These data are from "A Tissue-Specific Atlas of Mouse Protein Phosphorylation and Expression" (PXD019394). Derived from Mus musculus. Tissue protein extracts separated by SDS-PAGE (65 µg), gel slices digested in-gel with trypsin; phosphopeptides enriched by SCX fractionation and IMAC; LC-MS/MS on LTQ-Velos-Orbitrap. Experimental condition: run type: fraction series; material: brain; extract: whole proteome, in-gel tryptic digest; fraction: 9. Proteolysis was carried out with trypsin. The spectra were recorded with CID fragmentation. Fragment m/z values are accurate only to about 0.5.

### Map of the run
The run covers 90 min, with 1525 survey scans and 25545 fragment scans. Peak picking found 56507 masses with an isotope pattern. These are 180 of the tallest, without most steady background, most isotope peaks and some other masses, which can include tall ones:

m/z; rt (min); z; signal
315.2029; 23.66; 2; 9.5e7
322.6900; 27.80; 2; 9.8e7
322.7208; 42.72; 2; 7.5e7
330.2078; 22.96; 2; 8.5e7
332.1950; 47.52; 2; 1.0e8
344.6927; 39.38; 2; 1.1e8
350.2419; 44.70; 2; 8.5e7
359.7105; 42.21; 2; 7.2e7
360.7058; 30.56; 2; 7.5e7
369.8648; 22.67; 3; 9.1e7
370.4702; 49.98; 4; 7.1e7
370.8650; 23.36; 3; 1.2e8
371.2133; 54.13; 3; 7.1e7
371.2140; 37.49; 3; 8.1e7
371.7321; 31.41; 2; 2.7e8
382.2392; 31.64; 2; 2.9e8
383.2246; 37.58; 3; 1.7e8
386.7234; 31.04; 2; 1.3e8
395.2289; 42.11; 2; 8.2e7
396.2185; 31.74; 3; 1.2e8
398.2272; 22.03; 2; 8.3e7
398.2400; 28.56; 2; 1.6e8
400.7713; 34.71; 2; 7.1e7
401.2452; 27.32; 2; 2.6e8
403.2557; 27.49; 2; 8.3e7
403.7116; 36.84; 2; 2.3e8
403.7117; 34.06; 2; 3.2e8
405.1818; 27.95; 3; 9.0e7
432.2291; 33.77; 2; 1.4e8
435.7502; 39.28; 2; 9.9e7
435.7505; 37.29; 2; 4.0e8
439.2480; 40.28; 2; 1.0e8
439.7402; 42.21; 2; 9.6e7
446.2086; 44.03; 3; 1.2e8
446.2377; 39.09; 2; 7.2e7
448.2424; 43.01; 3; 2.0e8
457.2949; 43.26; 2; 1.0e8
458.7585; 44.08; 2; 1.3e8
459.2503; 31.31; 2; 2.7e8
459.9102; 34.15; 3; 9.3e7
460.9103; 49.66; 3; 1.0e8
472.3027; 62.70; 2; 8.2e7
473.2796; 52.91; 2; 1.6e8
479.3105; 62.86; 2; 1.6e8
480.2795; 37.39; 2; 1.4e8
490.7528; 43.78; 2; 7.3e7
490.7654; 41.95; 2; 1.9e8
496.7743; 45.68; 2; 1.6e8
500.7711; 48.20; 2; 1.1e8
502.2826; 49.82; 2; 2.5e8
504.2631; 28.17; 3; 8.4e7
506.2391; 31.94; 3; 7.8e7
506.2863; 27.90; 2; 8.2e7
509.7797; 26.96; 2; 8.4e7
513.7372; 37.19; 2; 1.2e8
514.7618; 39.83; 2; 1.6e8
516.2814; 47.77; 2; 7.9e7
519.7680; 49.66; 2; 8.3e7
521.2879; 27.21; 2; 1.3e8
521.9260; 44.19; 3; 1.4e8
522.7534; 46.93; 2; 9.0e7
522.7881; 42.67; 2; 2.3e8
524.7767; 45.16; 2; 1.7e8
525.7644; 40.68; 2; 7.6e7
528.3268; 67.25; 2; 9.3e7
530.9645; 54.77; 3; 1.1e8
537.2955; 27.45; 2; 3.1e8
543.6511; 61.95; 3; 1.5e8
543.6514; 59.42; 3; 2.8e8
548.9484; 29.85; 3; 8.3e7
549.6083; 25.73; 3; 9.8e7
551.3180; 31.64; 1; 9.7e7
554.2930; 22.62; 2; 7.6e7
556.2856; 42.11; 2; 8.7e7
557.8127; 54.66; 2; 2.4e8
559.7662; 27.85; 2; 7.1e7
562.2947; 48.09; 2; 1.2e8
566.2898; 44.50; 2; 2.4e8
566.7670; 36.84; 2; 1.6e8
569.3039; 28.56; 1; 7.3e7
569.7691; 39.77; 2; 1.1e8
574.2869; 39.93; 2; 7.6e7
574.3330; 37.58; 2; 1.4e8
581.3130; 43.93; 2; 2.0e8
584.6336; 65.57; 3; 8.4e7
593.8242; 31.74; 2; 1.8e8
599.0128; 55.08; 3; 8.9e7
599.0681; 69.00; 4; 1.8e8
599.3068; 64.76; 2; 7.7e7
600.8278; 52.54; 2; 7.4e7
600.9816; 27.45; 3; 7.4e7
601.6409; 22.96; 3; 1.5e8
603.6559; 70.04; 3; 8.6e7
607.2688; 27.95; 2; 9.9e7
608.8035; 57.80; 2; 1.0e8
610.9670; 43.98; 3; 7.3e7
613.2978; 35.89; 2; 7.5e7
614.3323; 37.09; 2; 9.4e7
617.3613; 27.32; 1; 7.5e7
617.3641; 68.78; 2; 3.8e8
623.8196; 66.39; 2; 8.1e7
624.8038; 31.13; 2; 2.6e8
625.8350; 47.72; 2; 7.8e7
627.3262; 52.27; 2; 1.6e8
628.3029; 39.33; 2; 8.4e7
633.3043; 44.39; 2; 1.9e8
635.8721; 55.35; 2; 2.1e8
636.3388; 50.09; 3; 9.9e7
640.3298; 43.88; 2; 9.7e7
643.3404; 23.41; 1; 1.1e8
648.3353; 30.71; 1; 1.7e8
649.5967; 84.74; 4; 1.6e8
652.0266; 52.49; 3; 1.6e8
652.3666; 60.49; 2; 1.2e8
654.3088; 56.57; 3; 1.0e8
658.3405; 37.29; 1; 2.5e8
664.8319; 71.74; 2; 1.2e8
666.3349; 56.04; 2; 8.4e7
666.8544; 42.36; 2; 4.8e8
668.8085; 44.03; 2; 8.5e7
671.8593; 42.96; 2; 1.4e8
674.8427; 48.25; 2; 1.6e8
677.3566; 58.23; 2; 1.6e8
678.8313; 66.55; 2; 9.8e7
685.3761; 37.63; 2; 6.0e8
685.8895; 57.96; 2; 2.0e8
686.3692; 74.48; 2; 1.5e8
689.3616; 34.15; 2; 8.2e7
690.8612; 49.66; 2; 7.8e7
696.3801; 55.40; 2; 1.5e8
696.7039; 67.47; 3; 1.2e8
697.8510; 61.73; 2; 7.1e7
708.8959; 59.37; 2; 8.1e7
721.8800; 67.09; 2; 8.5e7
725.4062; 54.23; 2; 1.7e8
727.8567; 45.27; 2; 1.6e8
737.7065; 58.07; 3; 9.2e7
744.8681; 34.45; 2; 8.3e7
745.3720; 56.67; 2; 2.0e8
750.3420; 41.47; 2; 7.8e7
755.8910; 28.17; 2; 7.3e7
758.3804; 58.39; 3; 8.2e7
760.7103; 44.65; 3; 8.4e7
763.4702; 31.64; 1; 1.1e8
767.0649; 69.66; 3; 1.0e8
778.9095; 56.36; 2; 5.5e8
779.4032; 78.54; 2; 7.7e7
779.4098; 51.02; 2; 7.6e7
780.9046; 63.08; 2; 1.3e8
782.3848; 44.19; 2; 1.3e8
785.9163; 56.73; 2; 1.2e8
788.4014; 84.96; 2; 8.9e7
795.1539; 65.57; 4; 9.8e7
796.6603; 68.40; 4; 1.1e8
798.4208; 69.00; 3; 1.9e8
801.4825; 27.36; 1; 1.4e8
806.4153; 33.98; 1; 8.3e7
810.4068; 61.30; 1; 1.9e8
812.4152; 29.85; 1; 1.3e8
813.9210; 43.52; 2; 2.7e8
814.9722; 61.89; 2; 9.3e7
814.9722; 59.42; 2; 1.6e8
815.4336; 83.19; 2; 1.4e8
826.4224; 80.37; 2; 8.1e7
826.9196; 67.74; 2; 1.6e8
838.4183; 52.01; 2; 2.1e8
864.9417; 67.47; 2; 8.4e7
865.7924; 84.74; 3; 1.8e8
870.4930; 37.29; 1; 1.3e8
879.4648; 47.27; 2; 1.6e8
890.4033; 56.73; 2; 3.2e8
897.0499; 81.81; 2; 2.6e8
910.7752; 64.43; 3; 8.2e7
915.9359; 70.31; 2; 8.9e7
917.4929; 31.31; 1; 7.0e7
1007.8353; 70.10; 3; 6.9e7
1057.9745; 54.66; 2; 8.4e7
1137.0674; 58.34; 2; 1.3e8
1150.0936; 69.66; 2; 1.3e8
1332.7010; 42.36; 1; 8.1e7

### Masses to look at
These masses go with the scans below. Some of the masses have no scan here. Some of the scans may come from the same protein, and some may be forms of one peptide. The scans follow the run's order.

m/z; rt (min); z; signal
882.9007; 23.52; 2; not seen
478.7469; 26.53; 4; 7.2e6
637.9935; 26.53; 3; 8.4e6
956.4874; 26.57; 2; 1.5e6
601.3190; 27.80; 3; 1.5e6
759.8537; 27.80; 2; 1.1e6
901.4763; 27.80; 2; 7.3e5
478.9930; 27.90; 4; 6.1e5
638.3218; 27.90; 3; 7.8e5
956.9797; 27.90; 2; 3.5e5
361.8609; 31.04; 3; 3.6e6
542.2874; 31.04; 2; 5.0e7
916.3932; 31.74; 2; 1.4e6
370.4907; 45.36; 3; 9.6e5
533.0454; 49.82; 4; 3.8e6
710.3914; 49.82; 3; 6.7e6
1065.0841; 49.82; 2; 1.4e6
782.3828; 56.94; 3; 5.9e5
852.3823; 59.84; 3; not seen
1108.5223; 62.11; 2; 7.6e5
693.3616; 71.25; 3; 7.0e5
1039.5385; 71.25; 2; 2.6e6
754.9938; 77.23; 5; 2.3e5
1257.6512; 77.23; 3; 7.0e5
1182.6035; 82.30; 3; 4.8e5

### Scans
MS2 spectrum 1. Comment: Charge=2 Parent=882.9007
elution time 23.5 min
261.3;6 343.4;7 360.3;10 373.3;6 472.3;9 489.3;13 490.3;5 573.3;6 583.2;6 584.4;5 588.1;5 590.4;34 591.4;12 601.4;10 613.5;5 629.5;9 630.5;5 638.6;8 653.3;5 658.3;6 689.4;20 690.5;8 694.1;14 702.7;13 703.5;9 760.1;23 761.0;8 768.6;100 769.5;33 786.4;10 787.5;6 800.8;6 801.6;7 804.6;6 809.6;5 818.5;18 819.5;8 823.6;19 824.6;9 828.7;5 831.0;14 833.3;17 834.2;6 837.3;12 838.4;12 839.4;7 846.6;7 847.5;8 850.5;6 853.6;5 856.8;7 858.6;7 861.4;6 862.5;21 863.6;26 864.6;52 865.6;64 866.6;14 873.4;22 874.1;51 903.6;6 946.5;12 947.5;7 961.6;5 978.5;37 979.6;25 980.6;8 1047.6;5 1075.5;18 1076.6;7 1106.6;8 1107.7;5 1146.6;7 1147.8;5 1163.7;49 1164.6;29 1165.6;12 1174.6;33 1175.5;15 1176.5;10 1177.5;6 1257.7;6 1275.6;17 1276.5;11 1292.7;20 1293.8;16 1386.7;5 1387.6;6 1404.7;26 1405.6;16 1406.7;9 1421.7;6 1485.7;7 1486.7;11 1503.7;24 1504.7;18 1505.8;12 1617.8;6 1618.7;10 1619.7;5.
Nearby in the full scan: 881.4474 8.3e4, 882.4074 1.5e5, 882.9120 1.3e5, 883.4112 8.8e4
Proposed peptide: VENEEGKC[+57.0215]EVTEVNK as its M+1 isotope (prob. 55%); else VEN[+0.9840]EEGKC[+57.0215]EVTEVNK (prob. 10%); else VENEEGKC[+57.0215]EVTEVN[+0.9840]K (prob. 10%); else other (prob. 25%)
From: Activator of 90 kDa heat shock protein ATPase homolog 1 (Ahsa1, Q8BK64), if the peptide is right
Peak labels, taking the likeliest candidate:
261.3: y2
360.3: y3
472.3: b4
489.3: y4
490.3: y4+i
583.2: b5-H2O
590.4: y5
591.4: y5+i
601.4: b5
658.3: b6
689.4: y6
690.5: y6+i
768.6: y13^2
786.4: b7
787.5: b7+i
818.5: y7
819.5: y7+i
873.4: parent-H2O^2
946.5: b8
947.5: b8+i
961.6: y8-NH3
978.5: y8
979.6: y8+i
1047.6: a9
1075.5: b9
1076.6: b9+i
1106.6: y9
1107.7: y9+i
1163.7: y10
1164.6: y10+i
1174.6: b10
1175.5: b10+i
1257.7: b11-H2O
1275.6: b11
1276.5: b11+i
1292.7: y11
1293.8: y11+i
1386.7: b12-H2O
1387.6: b12-NH3
1404.7: b12
1405.6: b12+i
1421.7: y12
1485.7: b13-H2O
1486.7: b13-NH3
1503.7: b13
1504.7: b13+i
1617.8: b14

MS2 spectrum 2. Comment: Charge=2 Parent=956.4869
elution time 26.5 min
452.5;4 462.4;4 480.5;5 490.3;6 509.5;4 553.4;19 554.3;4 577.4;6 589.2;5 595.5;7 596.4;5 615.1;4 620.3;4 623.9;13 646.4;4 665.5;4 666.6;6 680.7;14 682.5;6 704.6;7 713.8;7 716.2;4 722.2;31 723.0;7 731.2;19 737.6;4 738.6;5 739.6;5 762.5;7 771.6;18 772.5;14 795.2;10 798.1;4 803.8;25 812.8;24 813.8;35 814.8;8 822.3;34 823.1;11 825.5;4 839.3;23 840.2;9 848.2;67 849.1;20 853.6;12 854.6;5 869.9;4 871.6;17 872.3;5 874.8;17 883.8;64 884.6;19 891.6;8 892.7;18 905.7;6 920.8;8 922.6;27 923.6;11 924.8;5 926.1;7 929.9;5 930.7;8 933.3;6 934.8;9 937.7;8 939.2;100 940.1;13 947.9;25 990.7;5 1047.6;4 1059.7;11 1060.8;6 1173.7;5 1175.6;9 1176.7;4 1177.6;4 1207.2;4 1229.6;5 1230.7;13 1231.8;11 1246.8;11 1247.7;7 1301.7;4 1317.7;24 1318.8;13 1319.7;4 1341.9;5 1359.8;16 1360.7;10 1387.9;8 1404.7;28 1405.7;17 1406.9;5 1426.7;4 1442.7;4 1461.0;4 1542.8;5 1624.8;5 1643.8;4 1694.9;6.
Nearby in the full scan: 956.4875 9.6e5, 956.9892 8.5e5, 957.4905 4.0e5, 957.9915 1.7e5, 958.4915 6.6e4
Proposed peptide: AVVTHSSGNHGQALTYAAK (prob. 99%)
From: Serine racemase (Srr, Q9QZX7)
Peak labels:
452.5: y4
490.3: b5-H2O
553.4: y5
554.3: y5+i
577.4: b6-H2O
595.5: b6
623.9: b13^2
666.6: y6
680.7: b14^2
682.5: b7
737.6: y7
739.6: b8
771.6: y15^2
822.3: y16^2
825.5: a9
848.2: b17^2
853.6: b9
854.6: b9+i
871.6: y17^2
883.8: b18^2
922.6: y9
923.6: y9+i
947.9: parent-H2O^2
990.7: b10
1047.6: b11
1059.7: y10
1060.8: y10+i
1173.7: y11
1175.6: b12
1176.7: b12+i
1229.6: b13-NH3
1230.7: y12
1231.8: y12+i
1246.8: b13
1247.7: b13+i
1317.7: y13
1318.8: y13+i
1359.8: b14
1360.7: b14+i
1404.7: y14
1405.7: y14+i
1442.7: b15-H2O
1694.9: b17

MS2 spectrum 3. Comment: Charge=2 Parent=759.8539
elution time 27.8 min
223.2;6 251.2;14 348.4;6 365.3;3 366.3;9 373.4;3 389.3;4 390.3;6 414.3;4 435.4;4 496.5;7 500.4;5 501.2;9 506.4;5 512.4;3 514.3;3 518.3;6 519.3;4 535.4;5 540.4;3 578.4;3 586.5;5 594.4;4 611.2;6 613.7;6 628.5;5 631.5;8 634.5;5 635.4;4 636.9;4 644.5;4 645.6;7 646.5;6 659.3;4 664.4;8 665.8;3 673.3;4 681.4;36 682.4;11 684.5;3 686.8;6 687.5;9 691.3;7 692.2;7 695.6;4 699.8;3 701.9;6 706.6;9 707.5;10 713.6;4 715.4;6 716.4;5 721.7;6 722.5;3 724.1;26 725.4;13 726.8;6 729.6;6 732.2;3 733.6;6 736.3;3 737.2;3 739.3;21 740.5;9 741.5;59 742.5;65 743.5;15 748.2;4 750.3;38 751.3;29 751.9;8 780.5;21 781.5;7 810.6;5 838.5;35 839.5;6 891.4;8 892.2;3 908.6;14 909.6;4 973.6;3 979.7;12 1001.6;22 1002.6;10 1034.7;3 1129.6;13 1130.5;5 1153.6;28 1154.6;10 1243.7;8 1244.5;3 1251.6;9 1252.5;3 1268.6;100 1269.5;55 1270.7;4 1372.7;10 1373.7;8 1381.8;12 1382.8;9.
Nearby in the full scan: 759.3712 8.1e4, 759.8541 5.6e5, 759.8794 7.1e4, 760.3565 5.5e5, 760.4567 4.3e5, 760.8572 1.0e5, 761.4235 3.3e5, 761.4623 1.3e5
Proposed peptide: HIDC[+71.0371]AQVYQNEK (prob. 90%)
From: Aldo-keto reductase family 1 member B1 (Akr1b1, P45376)
Peak labels:
223.2: a2
251.2: b2
366.3: b3
390.3: y3
500.4: y4-H2O
501.2: y4-NH3 or b8^2
512.4: a4
518.3: y4
540.4: b4
664.4: y5-NH3
681.4: y5
682.4: y5+i
739.3: b6
740.5: b6+i
780.5: y6
781.5: y6+i
838.5: b7
839.5: b7+i
891.4: y7-NH3
892.2: y7-NH3+i
908.6: y7
909.6: y7+i
979.7: y8
1001.6: b8
1002.6: b8+i
1129.6: b9
1130.5: b9+i
1153.6: y9
1154.6: y9+i
1243.7: b10
1244.5: b10+i
1251.6: y10-NH3
1252.5: y10-NH3+i
1268.6: y10
1269.5: y10+i
1372.7: b11
1373.7: b11+i
1381.8: y11
1382.8: y11+i

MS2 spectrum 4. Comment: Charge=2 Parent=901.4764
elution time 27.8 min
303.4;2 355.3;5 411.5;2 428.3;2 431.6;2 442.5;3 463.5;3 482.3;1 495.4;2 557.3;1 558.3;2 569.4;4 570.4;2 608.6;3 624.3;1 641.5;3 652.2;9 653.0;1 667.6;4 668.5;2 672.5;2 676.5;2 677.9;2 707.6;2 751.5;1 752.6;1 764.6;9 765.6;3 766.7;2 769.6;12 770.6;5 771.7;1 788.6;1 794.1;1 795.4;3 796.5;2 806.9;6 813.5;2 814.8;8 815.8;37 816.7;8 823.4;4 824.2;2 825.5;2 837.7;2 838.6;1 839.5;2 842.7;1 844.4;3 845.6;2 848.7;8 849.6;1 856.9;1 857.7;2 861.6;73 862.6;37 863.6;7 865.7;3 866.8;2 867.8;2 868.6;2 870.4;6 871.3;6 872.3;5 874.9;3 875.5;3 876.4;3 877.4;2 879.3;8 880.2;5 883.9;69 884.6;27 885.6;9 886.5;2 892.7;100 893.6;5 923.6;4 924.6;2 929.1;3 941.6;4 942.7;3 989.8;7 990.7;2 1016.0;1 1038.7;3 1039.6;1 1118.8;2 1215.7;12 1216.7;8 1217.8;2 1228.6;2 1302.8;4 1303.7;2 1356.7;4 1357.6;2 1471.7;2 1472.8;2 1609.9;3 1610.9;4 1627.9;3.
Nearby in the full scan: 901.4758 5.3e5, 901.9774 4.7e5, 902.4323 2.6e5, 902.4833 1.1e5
Proposed peptide: ATPTESPEKPPPPAVQR (prob. 99%)
From: Uncharacterized protein C1orf198 homolog (Q8C3W1)
Peak labels:
569.4: b6-H2O
652.2: y12^2
667.6: y6
668.5: y6+i
764.6: y7
765.6: y7+i
795.4: b8-H2O
796.5: b8-H2O+i
815.8: y15^2
861.6: y8
862.6: y8+i
892.7: parent-H2O^2
923.6: b9-H2O
941.6: b9
942.7: b9+i
989.8: y9
990.7: y9+i
1038.7: b10
1039.6: b10+i
1215.7: y11 or b12-NH3
1302.8: y12
1303.7: y12+i
1609.9: b16-H2O
1610.9: b16-NH3
1627.9: b16

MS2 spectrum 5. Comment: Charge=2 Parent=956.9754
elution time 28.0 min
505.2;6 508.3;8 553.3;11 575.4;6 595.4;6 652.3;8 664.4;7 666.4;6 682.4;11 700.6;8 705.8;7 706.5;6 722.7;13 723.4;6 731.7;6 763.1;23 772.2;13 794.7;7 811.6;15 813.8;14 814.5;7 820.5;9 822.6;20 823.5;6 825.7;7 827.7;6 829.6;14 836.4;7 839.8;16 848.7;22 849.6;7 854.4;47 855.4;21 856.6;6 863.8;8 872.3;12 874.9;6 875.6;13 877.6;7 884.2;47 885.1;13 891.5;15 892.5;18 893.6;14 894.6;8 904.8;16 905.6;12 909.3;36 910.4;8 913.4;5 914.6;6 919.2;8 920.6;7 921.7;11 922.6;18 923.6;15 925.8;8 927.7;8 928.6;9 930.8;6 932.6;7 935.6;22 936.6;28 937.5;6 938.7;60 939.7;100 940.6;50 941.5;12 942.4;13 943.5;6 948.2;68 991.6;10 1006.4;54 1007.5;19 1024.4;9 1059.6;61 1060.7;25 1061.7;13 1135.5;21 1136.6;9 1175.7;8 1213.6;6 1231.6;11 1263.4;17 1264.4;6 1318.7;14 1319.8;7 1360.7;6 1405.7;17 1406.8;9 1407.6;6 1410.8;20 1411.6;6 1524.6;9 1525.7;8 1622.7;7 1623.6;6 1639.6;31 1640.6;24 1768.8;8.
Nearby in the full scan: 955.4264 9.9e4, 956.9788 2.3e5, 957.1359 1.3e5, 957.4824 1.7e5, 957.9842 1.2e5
Against scan 2, this peptide measures about 0.98 Da heavier. The peaks in common include that scan's b6, b7, b18^2, y5, y6, y9, y10 and y16^2.
Proposed peptide: AVVTHSSGN[+0.9840]HGQALTYAAK (prob. 98%)
From: Serine racemase (Srr, Q9QZX7)
Peak labels:
508.3: b5
553.3: y5
595.4: b6
664.4: b7-H2O
666.4: y6
682.4: b7
772.2: y15^2
822.6: y16^2
836.4: b9-H2O
848.7: b17^2 or y8-NH3
854.4: b9
855.4: b9+i
884.2: b18^2
921.7: y18^2
922.6: y9
948.2: parent-H2O^2
991.6: b10
1059.6: y10
1060.7: y10+i
1213.6: y12-H2O
1231.6: y12
1318.7: y13
1319.8: y13+i
1360.7: b14
1405.7: y14
1406.8: y14+i

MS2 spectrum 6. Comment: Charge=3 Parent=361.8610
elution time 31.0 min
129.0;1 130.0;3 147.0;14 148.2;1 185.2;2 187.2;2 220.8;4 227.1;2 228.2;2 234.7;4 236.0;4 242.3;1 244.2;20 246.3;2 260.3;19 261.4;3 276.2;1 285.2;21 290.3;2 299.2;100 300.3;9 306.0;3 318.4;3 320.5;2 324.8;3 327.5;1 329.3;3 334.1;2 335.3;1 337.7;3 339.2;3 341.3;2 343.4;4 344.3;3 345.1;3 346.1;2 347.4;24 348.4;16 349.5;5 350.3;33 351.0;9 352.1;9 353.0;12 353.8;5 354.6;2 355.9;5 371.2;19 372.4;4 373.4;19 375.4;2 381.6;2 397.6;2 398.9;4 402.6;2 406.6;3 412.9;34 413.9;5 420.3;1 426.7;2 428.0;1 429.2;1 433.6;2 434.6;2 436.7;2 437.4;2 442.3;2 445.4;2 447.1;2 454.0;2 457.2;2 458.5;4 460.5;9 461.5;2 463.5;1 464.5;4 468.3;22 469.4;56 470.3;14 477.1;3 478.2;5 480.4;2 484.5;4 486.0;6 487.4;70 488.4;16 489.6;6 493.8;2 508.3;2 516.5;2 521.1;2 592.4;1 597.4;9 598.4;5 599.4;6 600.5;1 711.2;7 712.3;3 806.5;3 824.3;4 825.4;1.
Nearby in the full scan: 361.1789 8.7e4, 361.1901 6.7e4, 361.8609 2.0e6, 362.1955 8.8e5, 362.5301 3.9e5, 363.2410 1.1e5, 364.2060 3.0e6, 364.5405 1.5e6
Proposed peptide: [-17.0265]-QNEELNLLK (prob. 95%)
From: Kinectin (Ktn1, Q61595)
Peak labels:
147.0: y1
244.2: y4^2
260.3: y2
299.2: b5^2
347.4: b6-H2O^2
373.4: y3
412.9: b7^2
460.5: b8-H2O^2
469.4: b8^2
487.4: y4
488.4: y4+i
597.4: b5
711.2: b6
712.3: b6+i
824.3: b7
825.4: b7+i

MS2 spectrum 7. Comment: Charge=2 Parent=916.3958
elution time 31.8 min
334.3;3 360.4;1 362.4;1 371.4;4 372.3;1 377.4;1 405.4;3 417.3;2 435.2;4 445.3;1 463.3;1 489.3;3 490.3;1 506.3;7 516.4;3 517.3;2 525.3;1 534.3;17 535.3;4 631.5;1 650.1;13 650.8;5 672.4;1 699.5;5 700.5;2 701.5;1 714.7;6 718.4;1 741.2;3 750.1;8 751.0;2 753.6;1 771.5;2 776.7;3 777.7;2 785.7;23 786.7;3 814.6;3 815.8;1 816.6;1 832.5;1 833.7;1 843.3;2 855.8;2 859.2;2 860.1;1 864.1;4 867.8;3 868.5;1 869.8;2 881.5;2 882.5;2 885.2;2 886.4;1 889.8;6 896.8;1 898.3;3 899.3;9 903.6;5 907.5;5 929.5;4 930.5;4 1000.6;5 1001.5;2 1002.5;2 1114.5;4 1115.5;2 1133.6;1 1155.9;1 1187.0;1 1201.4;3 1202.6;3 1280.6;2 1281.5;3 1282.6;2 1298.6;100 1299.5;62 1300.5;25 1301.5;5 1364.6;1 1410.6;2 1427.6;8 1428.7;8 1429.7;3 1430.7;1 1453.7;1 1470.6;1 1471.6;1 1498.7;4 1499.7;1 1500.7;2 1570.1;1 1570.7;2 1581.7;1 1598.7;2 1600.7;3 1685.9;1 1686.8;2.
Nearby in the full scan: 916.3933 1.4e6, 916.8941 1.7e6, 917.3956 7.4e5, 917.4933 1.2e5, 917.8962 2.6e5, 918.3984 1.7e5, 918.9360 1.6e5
Proposed peptide: VYAAEPSNADDC[+71.0371]YQSK (prob. 90%)
From: Serine racemase (Srr, Q9QZX7)
Peak labels:
334.3: b3
405.4: b4
506.3: a5
516.4: b5-H2O
534.3: b5
535.3: b5+i
650.1: y11^2
699.5: y5
750.1: y13^2
785.7: y14^2
903.6: b9
907.5: parent-H2O^2
929.5: y7
1114.5: y9
1280.6: y11-H2O
1281.5: y11-NH3
1282.6: y11-NH3+i
1298.6: y11
1299.5: y11+i
1427.6: y12
1428.7: y12+i
1498.7: y13
1499.7: y13+i

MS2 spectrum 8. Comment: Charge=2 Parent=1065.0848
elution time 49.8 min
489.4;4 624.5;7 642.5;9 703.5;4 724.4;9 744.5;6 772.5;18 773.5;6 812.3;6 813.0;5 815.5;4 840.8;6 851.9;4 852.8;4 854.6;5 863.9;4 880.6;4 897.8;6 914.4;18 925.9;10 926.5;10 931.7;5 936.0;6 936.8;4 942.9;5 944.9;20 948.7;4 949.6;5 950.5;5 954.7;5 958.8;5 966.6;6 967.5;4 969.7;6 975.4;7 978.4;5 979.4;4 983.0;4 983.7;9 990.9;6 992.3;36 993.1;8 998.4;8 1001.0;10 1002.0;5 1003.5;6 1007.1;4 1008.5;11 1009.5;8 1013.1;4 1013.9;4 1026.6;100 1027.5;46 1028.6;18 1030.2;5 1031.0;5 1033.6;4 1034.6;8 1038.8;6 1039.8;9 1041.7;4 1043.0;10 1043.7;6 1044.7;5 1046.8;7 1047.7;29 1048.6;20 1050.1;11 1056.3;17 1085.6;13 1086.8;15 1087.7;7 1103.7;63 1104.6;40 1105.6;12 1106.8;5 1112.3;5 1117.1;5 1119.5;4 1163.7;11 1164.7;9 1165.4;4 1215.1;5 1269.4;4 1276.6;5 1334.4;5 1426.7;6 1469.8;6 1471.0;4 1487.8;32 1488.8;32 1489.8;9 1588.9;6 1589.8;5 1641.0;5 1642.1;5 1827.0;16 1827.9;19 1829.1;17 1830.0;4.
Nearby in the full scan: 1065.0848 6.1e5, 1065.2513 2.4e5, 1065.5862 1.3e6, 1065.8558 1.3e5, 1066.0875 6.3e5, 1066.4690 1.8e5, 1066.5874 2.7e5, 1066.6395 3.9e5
Proposed peptide: LKGELTPNLHPPETIADGVK (prob. 99%)
From: Serine racemase (Srr, Q9QZX7)
Peak labels:
489.4: y5
624.5: b6-H2O
642.5: b6
703.5: y7
744.5: y14^2
815.5: y8-NH3
948.7: b9-H2O
949.6: b9-NH3
966.6: b9
967.5: b9+i
992.3: b19^2
1008.5: y10-H2O or y19^2
1026.6: y10
1027.5: y10+i
1056.3: parent-H2O^2
1085.6: b10-H2O
1103.7: b10
1104.6: b10+i
1163.7: y11
1164.7: y11+i
1426.7: b13
1469.8: y14-H2O
1471.0: y14-H2O+i
1487.8: y14
1488.8: y14+i
1588.9: y15
1589.8: y15+i
1641.0: b15
1642.1: b15+i
1827.0: b17
1827.9: b17+i

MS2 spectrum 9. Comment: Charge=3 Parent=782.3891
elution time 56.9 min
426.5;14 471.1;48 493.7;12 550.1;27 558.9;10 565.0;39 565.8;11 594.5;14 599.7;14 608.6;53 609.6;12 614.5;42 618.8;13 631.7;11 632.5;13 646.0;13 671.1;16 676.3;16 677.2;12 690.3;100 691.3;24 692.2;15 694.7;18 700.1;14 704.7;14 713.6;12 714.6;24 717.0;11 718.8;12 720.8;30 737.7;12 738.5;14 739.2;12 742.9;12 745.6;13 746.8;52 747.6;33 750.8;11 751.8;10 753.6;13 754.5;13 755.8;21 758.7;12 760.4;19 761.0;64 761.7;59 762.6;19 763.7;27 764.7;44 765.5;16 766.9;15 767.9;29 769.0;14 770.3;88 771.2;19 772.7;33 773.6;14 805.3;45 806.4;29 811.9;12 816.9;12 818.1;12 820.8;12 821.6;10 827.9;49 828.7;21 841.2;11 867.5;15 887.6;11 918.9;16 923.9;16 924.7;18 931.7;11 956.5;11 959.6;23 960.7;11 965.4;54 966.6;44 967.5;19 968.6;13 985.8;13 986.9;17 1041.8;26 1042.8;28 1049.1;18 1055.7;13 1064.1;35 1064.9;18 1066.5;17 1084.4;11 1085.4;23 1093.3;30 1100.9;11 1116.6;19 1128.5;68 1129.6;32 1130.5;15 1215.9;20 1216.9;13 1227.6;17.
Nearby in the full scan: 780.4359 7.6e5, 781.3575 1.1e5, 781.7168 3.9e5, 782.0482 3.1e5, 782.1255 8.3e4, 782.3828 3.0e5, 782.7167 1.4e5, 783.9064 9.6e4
Proposed peptide: KLAIQAYGASIVYC[+57.0215]DPSDESR as its M+2 isotope (prob. 98%)
From: Serine racemase (Srr, Q9QZX7)
Peak labels:
558.9: b11^2
565.0: y9^2
608.6: b12^2
614.5: y10^2
671.1: y11^2
690.3: y6
691.3: y6+i
714.6: y12^2
761.0: b14-H2O^2
770.3: b14^2
805.3: y7
806.4: y7+i
827.9: b15^2
959.6: y17^2
965.4: y8
1041.8: b19^2
1116.6: b11
1128.5: y9
1129.6: y9+i
1227.6: y10

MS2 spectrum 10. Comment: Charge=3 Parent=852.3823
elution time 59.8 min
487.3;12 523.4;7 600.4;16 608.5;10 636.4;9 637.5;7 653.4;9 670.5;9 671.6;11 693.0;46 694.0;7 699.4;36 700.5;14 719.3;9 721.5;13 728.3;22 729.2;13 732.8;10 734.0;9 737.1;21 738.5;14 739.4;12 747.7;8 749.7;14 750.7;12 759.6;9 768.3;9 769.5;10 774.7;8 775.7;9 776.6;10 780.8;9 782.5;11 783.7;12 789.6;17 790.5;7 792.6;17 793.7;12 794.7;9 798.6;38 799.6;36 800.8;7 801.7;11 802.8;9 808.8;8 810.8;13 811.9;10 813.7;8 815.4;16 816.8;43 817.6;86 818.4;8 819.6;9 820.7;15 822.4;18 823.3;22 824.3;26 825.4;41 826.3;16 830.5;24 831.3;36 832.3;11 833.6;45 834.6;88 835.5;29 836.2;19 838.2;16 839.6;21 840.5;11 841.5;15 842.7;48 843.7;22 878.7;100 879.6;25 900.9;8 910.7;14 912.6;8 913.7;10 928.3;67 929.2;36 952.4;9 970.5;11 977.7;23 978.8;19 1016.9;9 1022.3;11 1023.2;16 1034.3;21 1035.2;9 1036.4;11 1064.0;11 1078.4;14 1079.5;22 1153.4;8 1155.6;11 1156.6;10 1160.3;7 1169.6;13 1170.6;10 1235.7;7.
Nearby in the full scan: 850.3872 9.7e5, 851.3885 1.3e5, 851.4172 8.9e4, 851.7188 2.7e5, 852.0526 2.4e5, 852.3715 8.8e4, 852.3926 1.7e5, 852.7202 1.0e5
Proposed peptide: no reliable match

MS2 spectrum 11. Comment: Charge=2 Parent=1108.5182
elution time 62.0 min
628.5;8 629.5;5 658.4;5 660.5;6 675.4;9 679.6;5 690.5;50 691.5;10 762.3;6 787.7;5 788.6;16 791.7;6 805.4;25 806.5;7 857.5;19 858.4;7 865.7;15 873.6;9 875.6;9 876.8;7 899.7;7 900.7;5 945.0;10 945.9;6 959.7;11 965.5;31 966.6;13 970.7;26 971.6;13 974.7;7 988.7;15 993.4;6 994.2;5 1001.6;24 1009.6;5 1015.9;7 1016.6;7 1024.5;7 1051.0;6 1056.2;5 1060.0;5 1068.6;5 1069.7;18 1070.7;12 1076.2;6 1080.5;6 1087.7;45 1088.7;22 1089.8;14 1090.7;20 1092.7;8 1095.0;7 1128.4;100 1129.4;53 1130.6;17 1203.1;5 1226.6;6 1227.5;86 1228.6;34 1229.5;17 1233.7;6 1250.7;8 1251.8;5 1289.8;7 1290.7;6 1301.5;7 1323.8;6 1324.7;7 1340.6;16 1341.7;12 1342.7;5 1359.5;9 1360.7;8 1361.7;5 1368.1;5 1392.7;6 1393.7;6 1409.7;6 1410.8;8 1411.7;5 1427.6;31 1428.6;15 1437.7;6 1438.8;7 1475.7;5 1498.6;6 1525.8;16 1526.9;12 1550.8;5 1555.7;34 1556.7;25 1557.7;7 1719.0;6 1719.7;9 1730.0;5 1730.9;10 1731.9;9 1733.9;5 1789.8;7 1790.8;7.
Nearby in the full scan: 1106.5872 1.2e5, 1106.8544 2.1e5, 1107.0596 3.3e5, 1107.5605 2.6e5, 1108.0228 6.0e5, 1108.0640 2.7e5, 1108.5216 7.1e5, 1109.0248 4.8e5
Proposed peptide: LAIQAYGASIVYC[+57.0215]DPSDESR as its M+1 isotope (prob. 99%)
From: Serine racemase (Srr, Q9QZX7)
Peak labels:
660.5: b6
690.5: y6
691.5: y6+i
788.6: b8
805.4: y7
806.5: y7+i
857.5: b9-H2O
875.6: b9
959.7: y17^2
965.5: y8
966.6: y8+i
970.7: b10-H2O
988.7: b10
1069.7: b11-H2O
1087.7: b11
1088.7: b11+i
1128.4: y9
1129.4: y9+i
1227.5: y10
1228.6: y10+i
1233.7: b12-NH3
1250.7: b12
1251.8: b12+i
1340.6: y11
1341.7: y11+i
1392.7: b13-H2O
1409.7: y12-H2O
1410.8: b13
1411.7: b13+i
1427.6: y12
1428.6: y12+i
1498.6: y13
1525.8: b14
1526.9: b14+i
1555.7: y14
1556.7: y14+i
1789.8: y16
1790.8: y16+i

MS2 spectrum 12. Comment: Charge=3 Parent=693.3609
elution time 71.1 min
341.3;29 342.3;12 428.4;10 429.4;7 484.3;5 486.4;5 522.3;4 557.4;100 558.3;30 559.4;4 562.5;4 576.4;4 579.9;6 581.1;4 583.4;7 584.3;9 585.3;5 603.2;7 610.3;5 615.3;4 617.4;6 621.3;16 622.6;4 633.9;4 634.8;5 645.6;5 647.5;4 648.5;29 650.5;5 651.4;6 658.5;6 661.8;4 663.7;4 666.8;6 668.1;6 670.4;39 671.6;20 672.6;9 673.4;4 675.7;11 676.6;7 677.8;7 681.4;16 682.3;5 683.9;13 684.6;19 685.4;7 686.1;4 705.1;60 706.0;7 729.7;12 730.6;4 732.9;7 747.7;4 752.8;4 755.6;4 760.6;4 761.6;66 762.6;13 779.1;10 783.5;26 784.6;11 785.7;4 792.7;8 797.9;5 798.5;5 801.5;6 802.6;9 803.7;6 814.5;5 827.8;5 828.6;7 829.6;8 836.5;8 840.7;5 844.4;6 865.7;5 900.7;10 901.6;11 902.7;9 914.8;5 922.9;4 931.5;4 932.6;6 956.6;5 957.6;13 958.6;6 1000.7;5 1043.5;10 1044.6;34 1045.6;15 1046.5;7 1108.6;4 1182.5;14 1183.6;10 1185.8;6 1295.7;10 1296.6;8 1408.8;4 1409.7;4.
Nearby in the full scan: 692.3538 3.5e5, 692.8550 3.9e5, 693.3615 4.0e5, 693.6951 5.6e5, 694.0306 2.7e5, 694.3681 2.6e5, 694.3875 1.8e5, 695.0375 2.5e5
Proposed peptide: FSSSIVGPYDEIILPPESK (prob. 90%)
From: Oxaloacetate tautomerase Fahd2a, mitochondrial (Fahd2a, Q3TC72)
Peak labels:
522.3: b5
557.4: y5
558.3: y5+i
621.3: b6
648.5: b12^2
670.4: y6
671.6: y6+i
705.1: b13^2
729.7: y13^2
761.6: b14^2
779.1: y14^2
783.5: y7
784.6: y7+i
1182.5: b11
1183.6: b11+i
1295.7: b12
1296.6: b12+i
1408.8: b13
1409.7: b13+i

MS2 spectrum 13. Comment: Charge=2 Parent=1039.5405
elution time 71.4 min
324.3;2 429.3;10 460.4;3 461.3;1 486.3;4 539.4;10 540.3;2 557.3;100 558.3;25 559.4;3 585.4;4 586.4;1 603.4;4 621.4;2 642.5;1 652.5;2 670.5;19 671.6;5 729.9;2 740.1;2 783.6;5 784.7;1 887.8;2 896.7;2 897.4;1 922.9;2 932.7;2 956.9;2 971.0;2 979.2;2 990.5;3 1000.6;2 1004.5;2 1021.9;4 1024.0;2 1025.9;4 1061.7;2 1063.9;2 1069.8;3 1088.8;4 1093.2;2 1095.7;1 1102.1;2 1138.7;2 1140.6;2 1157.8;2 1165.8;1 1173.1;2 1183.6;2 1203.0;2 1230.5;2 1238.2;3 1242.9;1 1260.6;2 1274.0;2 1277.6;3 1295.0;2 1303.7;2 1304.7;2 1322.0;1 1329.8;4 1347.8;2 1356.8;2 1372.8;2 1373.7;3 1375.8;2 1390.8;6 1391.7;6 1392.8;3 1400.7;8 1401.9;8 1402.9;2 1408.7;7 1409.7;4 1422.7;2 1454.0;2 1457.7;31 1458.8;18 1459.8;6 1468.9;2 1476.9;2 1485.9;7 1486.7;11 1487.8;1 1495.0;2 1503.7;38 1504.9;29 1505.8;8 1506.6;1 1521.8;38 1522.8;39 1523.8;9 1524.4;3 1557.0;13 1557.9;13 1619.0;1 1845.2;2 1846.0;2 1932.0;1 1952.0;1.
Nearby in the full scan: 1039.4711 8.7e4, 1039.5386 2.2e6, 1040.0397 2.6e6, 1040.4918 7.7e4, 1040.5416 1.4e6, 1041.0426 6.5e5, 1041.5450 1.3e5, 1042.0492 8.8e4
Same neutral mass as scan 12, at another charge and at about the same time. The peaks in common include scan 12's b13, y5, y6 and y7.
Proposed peptide: FSSSIVGPYDEIILPPESK (prob. 99%)
From: Oxaloacetate tautomerase Fahd2a, mitochondrial (Fahd2a, Q3TC72)
Peak labels:
460.4: y4
539.4: y5-H2O
557.3: y5
558.3: y5+i
603.4: b6-H2O
670.5: y6
671.6: y6+i
783.6: y7
784.7: y7+i
1277.6: b12-H2O
1303.7: y11
1304.7: y11+i
1390.8: b13-H2O
1400.7: y12
1401.9: y12+i
1408.7: b13
1409.7: b13+i
1457.7: y13
1458.8: y13+i
1503.7: b14-H2O
1504.9: b14-H2O+i
1521.8: b14
1522.8: b14+i
1557.0: y14
1557.9: y14+i
1932.0: b18

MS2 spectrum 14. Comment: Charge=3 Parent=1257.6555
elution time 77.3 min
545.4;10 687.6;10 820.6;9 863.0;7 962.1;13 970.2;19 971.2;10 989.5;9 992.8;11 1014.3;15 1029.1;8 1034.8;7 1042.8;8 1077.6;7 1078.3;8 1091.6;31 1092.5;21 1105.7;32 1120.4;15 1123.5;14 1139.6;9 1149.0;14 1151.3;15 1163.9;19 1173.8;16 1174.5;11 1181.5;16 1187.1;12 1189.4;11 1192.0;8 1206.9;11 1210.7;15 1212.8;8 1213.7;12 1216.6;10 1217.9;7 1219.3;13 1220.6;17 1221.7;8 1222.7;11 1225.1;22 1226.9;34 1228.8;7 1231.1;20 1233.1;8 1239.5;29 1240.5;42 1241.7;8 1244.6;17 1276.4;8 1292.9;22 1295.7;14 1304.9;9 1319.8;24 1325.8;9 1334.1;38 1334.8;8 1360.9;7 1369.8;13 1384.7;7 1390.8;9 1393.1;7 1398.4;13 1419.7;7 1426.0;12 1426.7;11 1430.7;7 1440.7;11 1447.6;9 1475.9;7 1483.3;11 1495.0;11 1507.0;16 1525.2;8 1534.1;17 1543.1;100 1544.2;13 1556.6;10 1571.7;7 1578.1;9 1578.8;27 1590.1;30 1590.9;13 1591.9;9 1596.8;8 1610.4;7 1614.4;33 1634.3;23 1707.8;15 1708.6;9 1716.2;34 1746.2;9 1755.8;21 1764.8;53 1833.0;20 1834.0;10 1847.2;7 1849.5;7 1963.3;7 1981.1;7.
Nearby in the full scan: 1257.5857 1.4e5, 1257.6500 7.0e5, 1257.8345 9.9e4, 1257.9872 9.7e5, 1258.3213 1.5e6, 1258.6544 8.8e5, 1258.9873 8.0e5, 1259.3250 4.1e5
Proposed peptide: LVQFQAPHLEEPHLGLESGVGGGVVDLNAFDSTLPK (prob. 99%)
From: Oxaloacetate tautomerase Fahd2a, mitochondrial (Fahd2a, Q3TC72)
Peak labels:
545.4: y5
687.6: b6
820.6: b14^2
970.2: b17^2
992.8: y9
1029.1: y30^3 or y21-H2O^2
1034.8: b9
1091.6: b20^2
1105.7: y10
1120.4: b21^2
1123.5: y23^2
1149.0: b22^2
1163.9: b10
1192.0: y24^2
1217.9: b24-H2O^2
1220.6: y11
1221.7: y11+i
1226.9: b24^2
1240.5: y25^2
1276.4: b25^2
1292.9: b11
1304.9: y26^2
1319.8: y12
1334.1: b26^2
1426.0: y28^2
1447.6: b28^2
1475.9: y14
1543.1: y30^2
1556.6: b30^2
1590.1: y16
1590.9: y16+i
1716.2: y33^2
1746.2: y18
1755.8: b34-H2O^2
1764.8: b34^2
1833.0: y19
1834.0: y19+i

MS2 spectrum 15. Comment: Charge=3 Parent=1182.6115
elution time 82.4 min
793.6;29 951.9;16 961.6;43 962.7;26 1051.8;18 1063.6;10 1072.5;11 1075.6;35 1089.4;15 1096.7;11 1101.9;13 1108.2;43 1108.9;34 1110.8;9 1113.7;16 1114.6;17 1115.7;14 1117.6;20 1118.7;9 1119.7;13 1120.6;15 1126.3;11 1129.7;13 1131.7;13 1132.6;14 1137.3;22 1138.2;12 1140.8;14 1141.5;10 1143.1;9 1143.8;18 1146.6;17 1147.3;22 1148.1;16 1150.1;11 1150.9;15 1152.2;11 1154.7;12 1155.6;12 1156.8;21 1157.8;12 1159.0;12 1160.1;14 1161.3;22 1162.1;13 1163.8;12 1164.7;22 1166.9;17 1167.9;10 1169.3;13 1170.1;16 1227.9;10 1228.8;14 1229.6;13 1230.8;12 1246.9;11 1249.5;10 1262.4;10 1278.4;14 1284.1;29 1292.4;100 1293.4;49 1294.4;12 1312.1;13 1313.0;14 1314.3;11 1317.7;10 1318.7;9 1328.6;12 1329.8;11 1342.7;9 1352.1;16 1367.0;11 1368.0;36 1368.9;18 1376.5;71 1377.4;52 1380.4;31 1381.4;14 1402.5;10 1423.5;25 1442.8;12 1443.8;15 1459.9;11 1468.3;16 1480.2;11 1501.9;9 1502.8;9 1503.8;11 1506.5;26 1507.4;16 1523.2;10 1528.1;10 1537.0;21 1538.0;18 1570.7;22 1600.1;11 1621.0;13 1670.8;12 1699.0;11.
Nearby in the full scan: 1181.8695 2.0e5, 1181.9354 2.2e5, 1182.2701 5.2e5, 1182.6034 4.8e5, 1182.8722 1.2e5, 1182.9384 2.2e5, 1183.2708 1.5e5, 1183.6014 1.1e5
Proposed peptide: NVC[+57.0215]IVLSGGNVDLTSLN[+0.9840]WVGQAERPAPYQTVSV as its M+1 isotope (prob. 50%); else NVC[+57.0215]IVLSGGN[+0.9840]VDLTSLNWVGQAERPAPYQTVSV as its M+1 isotope (prob. 25%); else N[+0.9840]VC[+57.0215]IVLSGGNVDLTSLNWVGQAERPAPYQTVSV as its M+1 isotope (prob. 10%); else NVC[+57.0215]IVLSGGNVDLTSLNWVGQ[+0.9840]AERPAPYQTVSV as its M+1 isotope (prob. 5%)
From: Serine racemase (Srr, Q9QZX7)
Peak labels, taking the likeliest candidate:
793.6: y7
961.6: y9
962.7: y9+i
1113.7: b11
1114.6: b21^2
1117.6: y10
1118.7: y10+i
1150.1: b22^2 or y21-H2O^2
1228.8: b12 or y11-H2O
1246.9: y11
1292.4: b24^2
1317.7: y12
1318.7: y12+i
1352.1: y25^2
1368.0: b26-H2O^2
1376.5: b26^2
1380.4: y26^2
1442.8: b14
1502.8: y14
1503.8: y14+i

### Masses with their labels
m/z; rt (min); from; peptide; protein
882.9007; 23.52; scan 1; VENEEGKC[+57.0215]EVTEVNK as its M+1 isotope (uncertain); Ahsa1, if the peptide is right
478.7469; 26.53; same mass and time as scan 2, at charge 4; AVVTHSSGNHGQALTYAAK; Srr
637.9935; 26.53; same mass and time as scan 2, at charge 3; AVVTHSSGNHGQALTYAAK; Srr
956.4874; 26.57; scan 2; AVVTHSSGNHGQALTYAAK; Srr
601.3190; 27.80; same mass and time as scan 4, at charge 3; ATPTESPEKPPPPAVQR; Uncharacterized protein C1orf198 homolog (Q8C3W1)
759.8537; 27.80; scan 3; HIDC[+71.0371]AQVYQNEK; Akr1b1
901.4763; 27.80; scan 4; ATPTESPEKPPPPAVQR; Uncharacterized protein C1orf198 homolog (Q8C3W1)
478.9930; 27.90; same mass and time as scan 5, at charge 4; AVVTHSSGN[+0.9840]HGQALTYAAK; Srr
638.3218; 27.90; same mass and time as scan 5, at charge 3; AVVTHSSGN[+0.9840]HGQALTYAAK; Srr
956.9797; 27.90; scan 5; AVVTHSSGN[+0.9840]HGQALTYAAK; Srr
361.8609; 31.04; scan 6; [-17.0265]-QNEELNLLK; Ktn1
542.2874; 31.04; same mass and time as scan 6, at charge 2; [-17.0265]-QNEELNLLK; Ktn1
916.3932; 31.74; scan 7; VYAAEPSNADDC[+71.0371]YQSK; Srr
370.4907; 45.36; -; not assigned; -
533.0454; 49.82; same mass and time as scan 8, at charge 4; LKGELTPNLHPPETIADGVK; Srr
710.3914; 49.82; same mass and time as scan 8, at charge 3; LKGELTPNLHPPETIADGVK; Srr
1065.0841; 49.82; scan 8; LKGELTPNLHPPETIADGVK; Srr
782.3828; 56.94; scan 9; KLAIQAYGASIVYC[+57.0215]DPSDESR as its M+2 isotope; Srr
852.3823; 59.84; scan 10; not assigned; -
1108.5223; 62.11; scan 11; LAIQAYGASIVYC[+57.0215]DPSDESR as its M+1 isotope; Srr
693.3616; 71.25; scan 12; FSSSIVGPYDEIILPPESK; Fahd2a
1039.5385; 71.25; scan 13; FSSSIVGPYDEIILPPESK; Fahd2a
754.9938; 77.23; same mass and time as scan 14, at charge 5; LVQFQAPHLEEPHLGLESGVGGGVVDLNAFDSTLPK; Fahd2a
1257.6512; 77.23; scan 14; LVQFQAPHLEEPHLGLESGVGGGVVDLNAFDSTLPK; Fahd2a
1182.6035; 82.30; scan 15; NVC[+57.0215]IVLSGGNVDLTSLN[+0.9840]WVGQAERPAPYQTVSV as its M+1 isotope (uncertain); Srr

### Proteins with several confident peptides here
- Scans 2, 5, 7, 8, 9, 11 and 15: 6 peptides of Serine racemase (Srr, Q9QZX7). These scans cover residues 78-96, 115-135, 206-241 and 307-339 of its 339 residues.
- Scans 12, 13 and 14: 2 peptides of Oxaloacetate tautomerase Fahd2a, mitochondrial (Fahd2a, Q3TC72). These scans cover residues 29-64 and 136-154 of its 313 residues.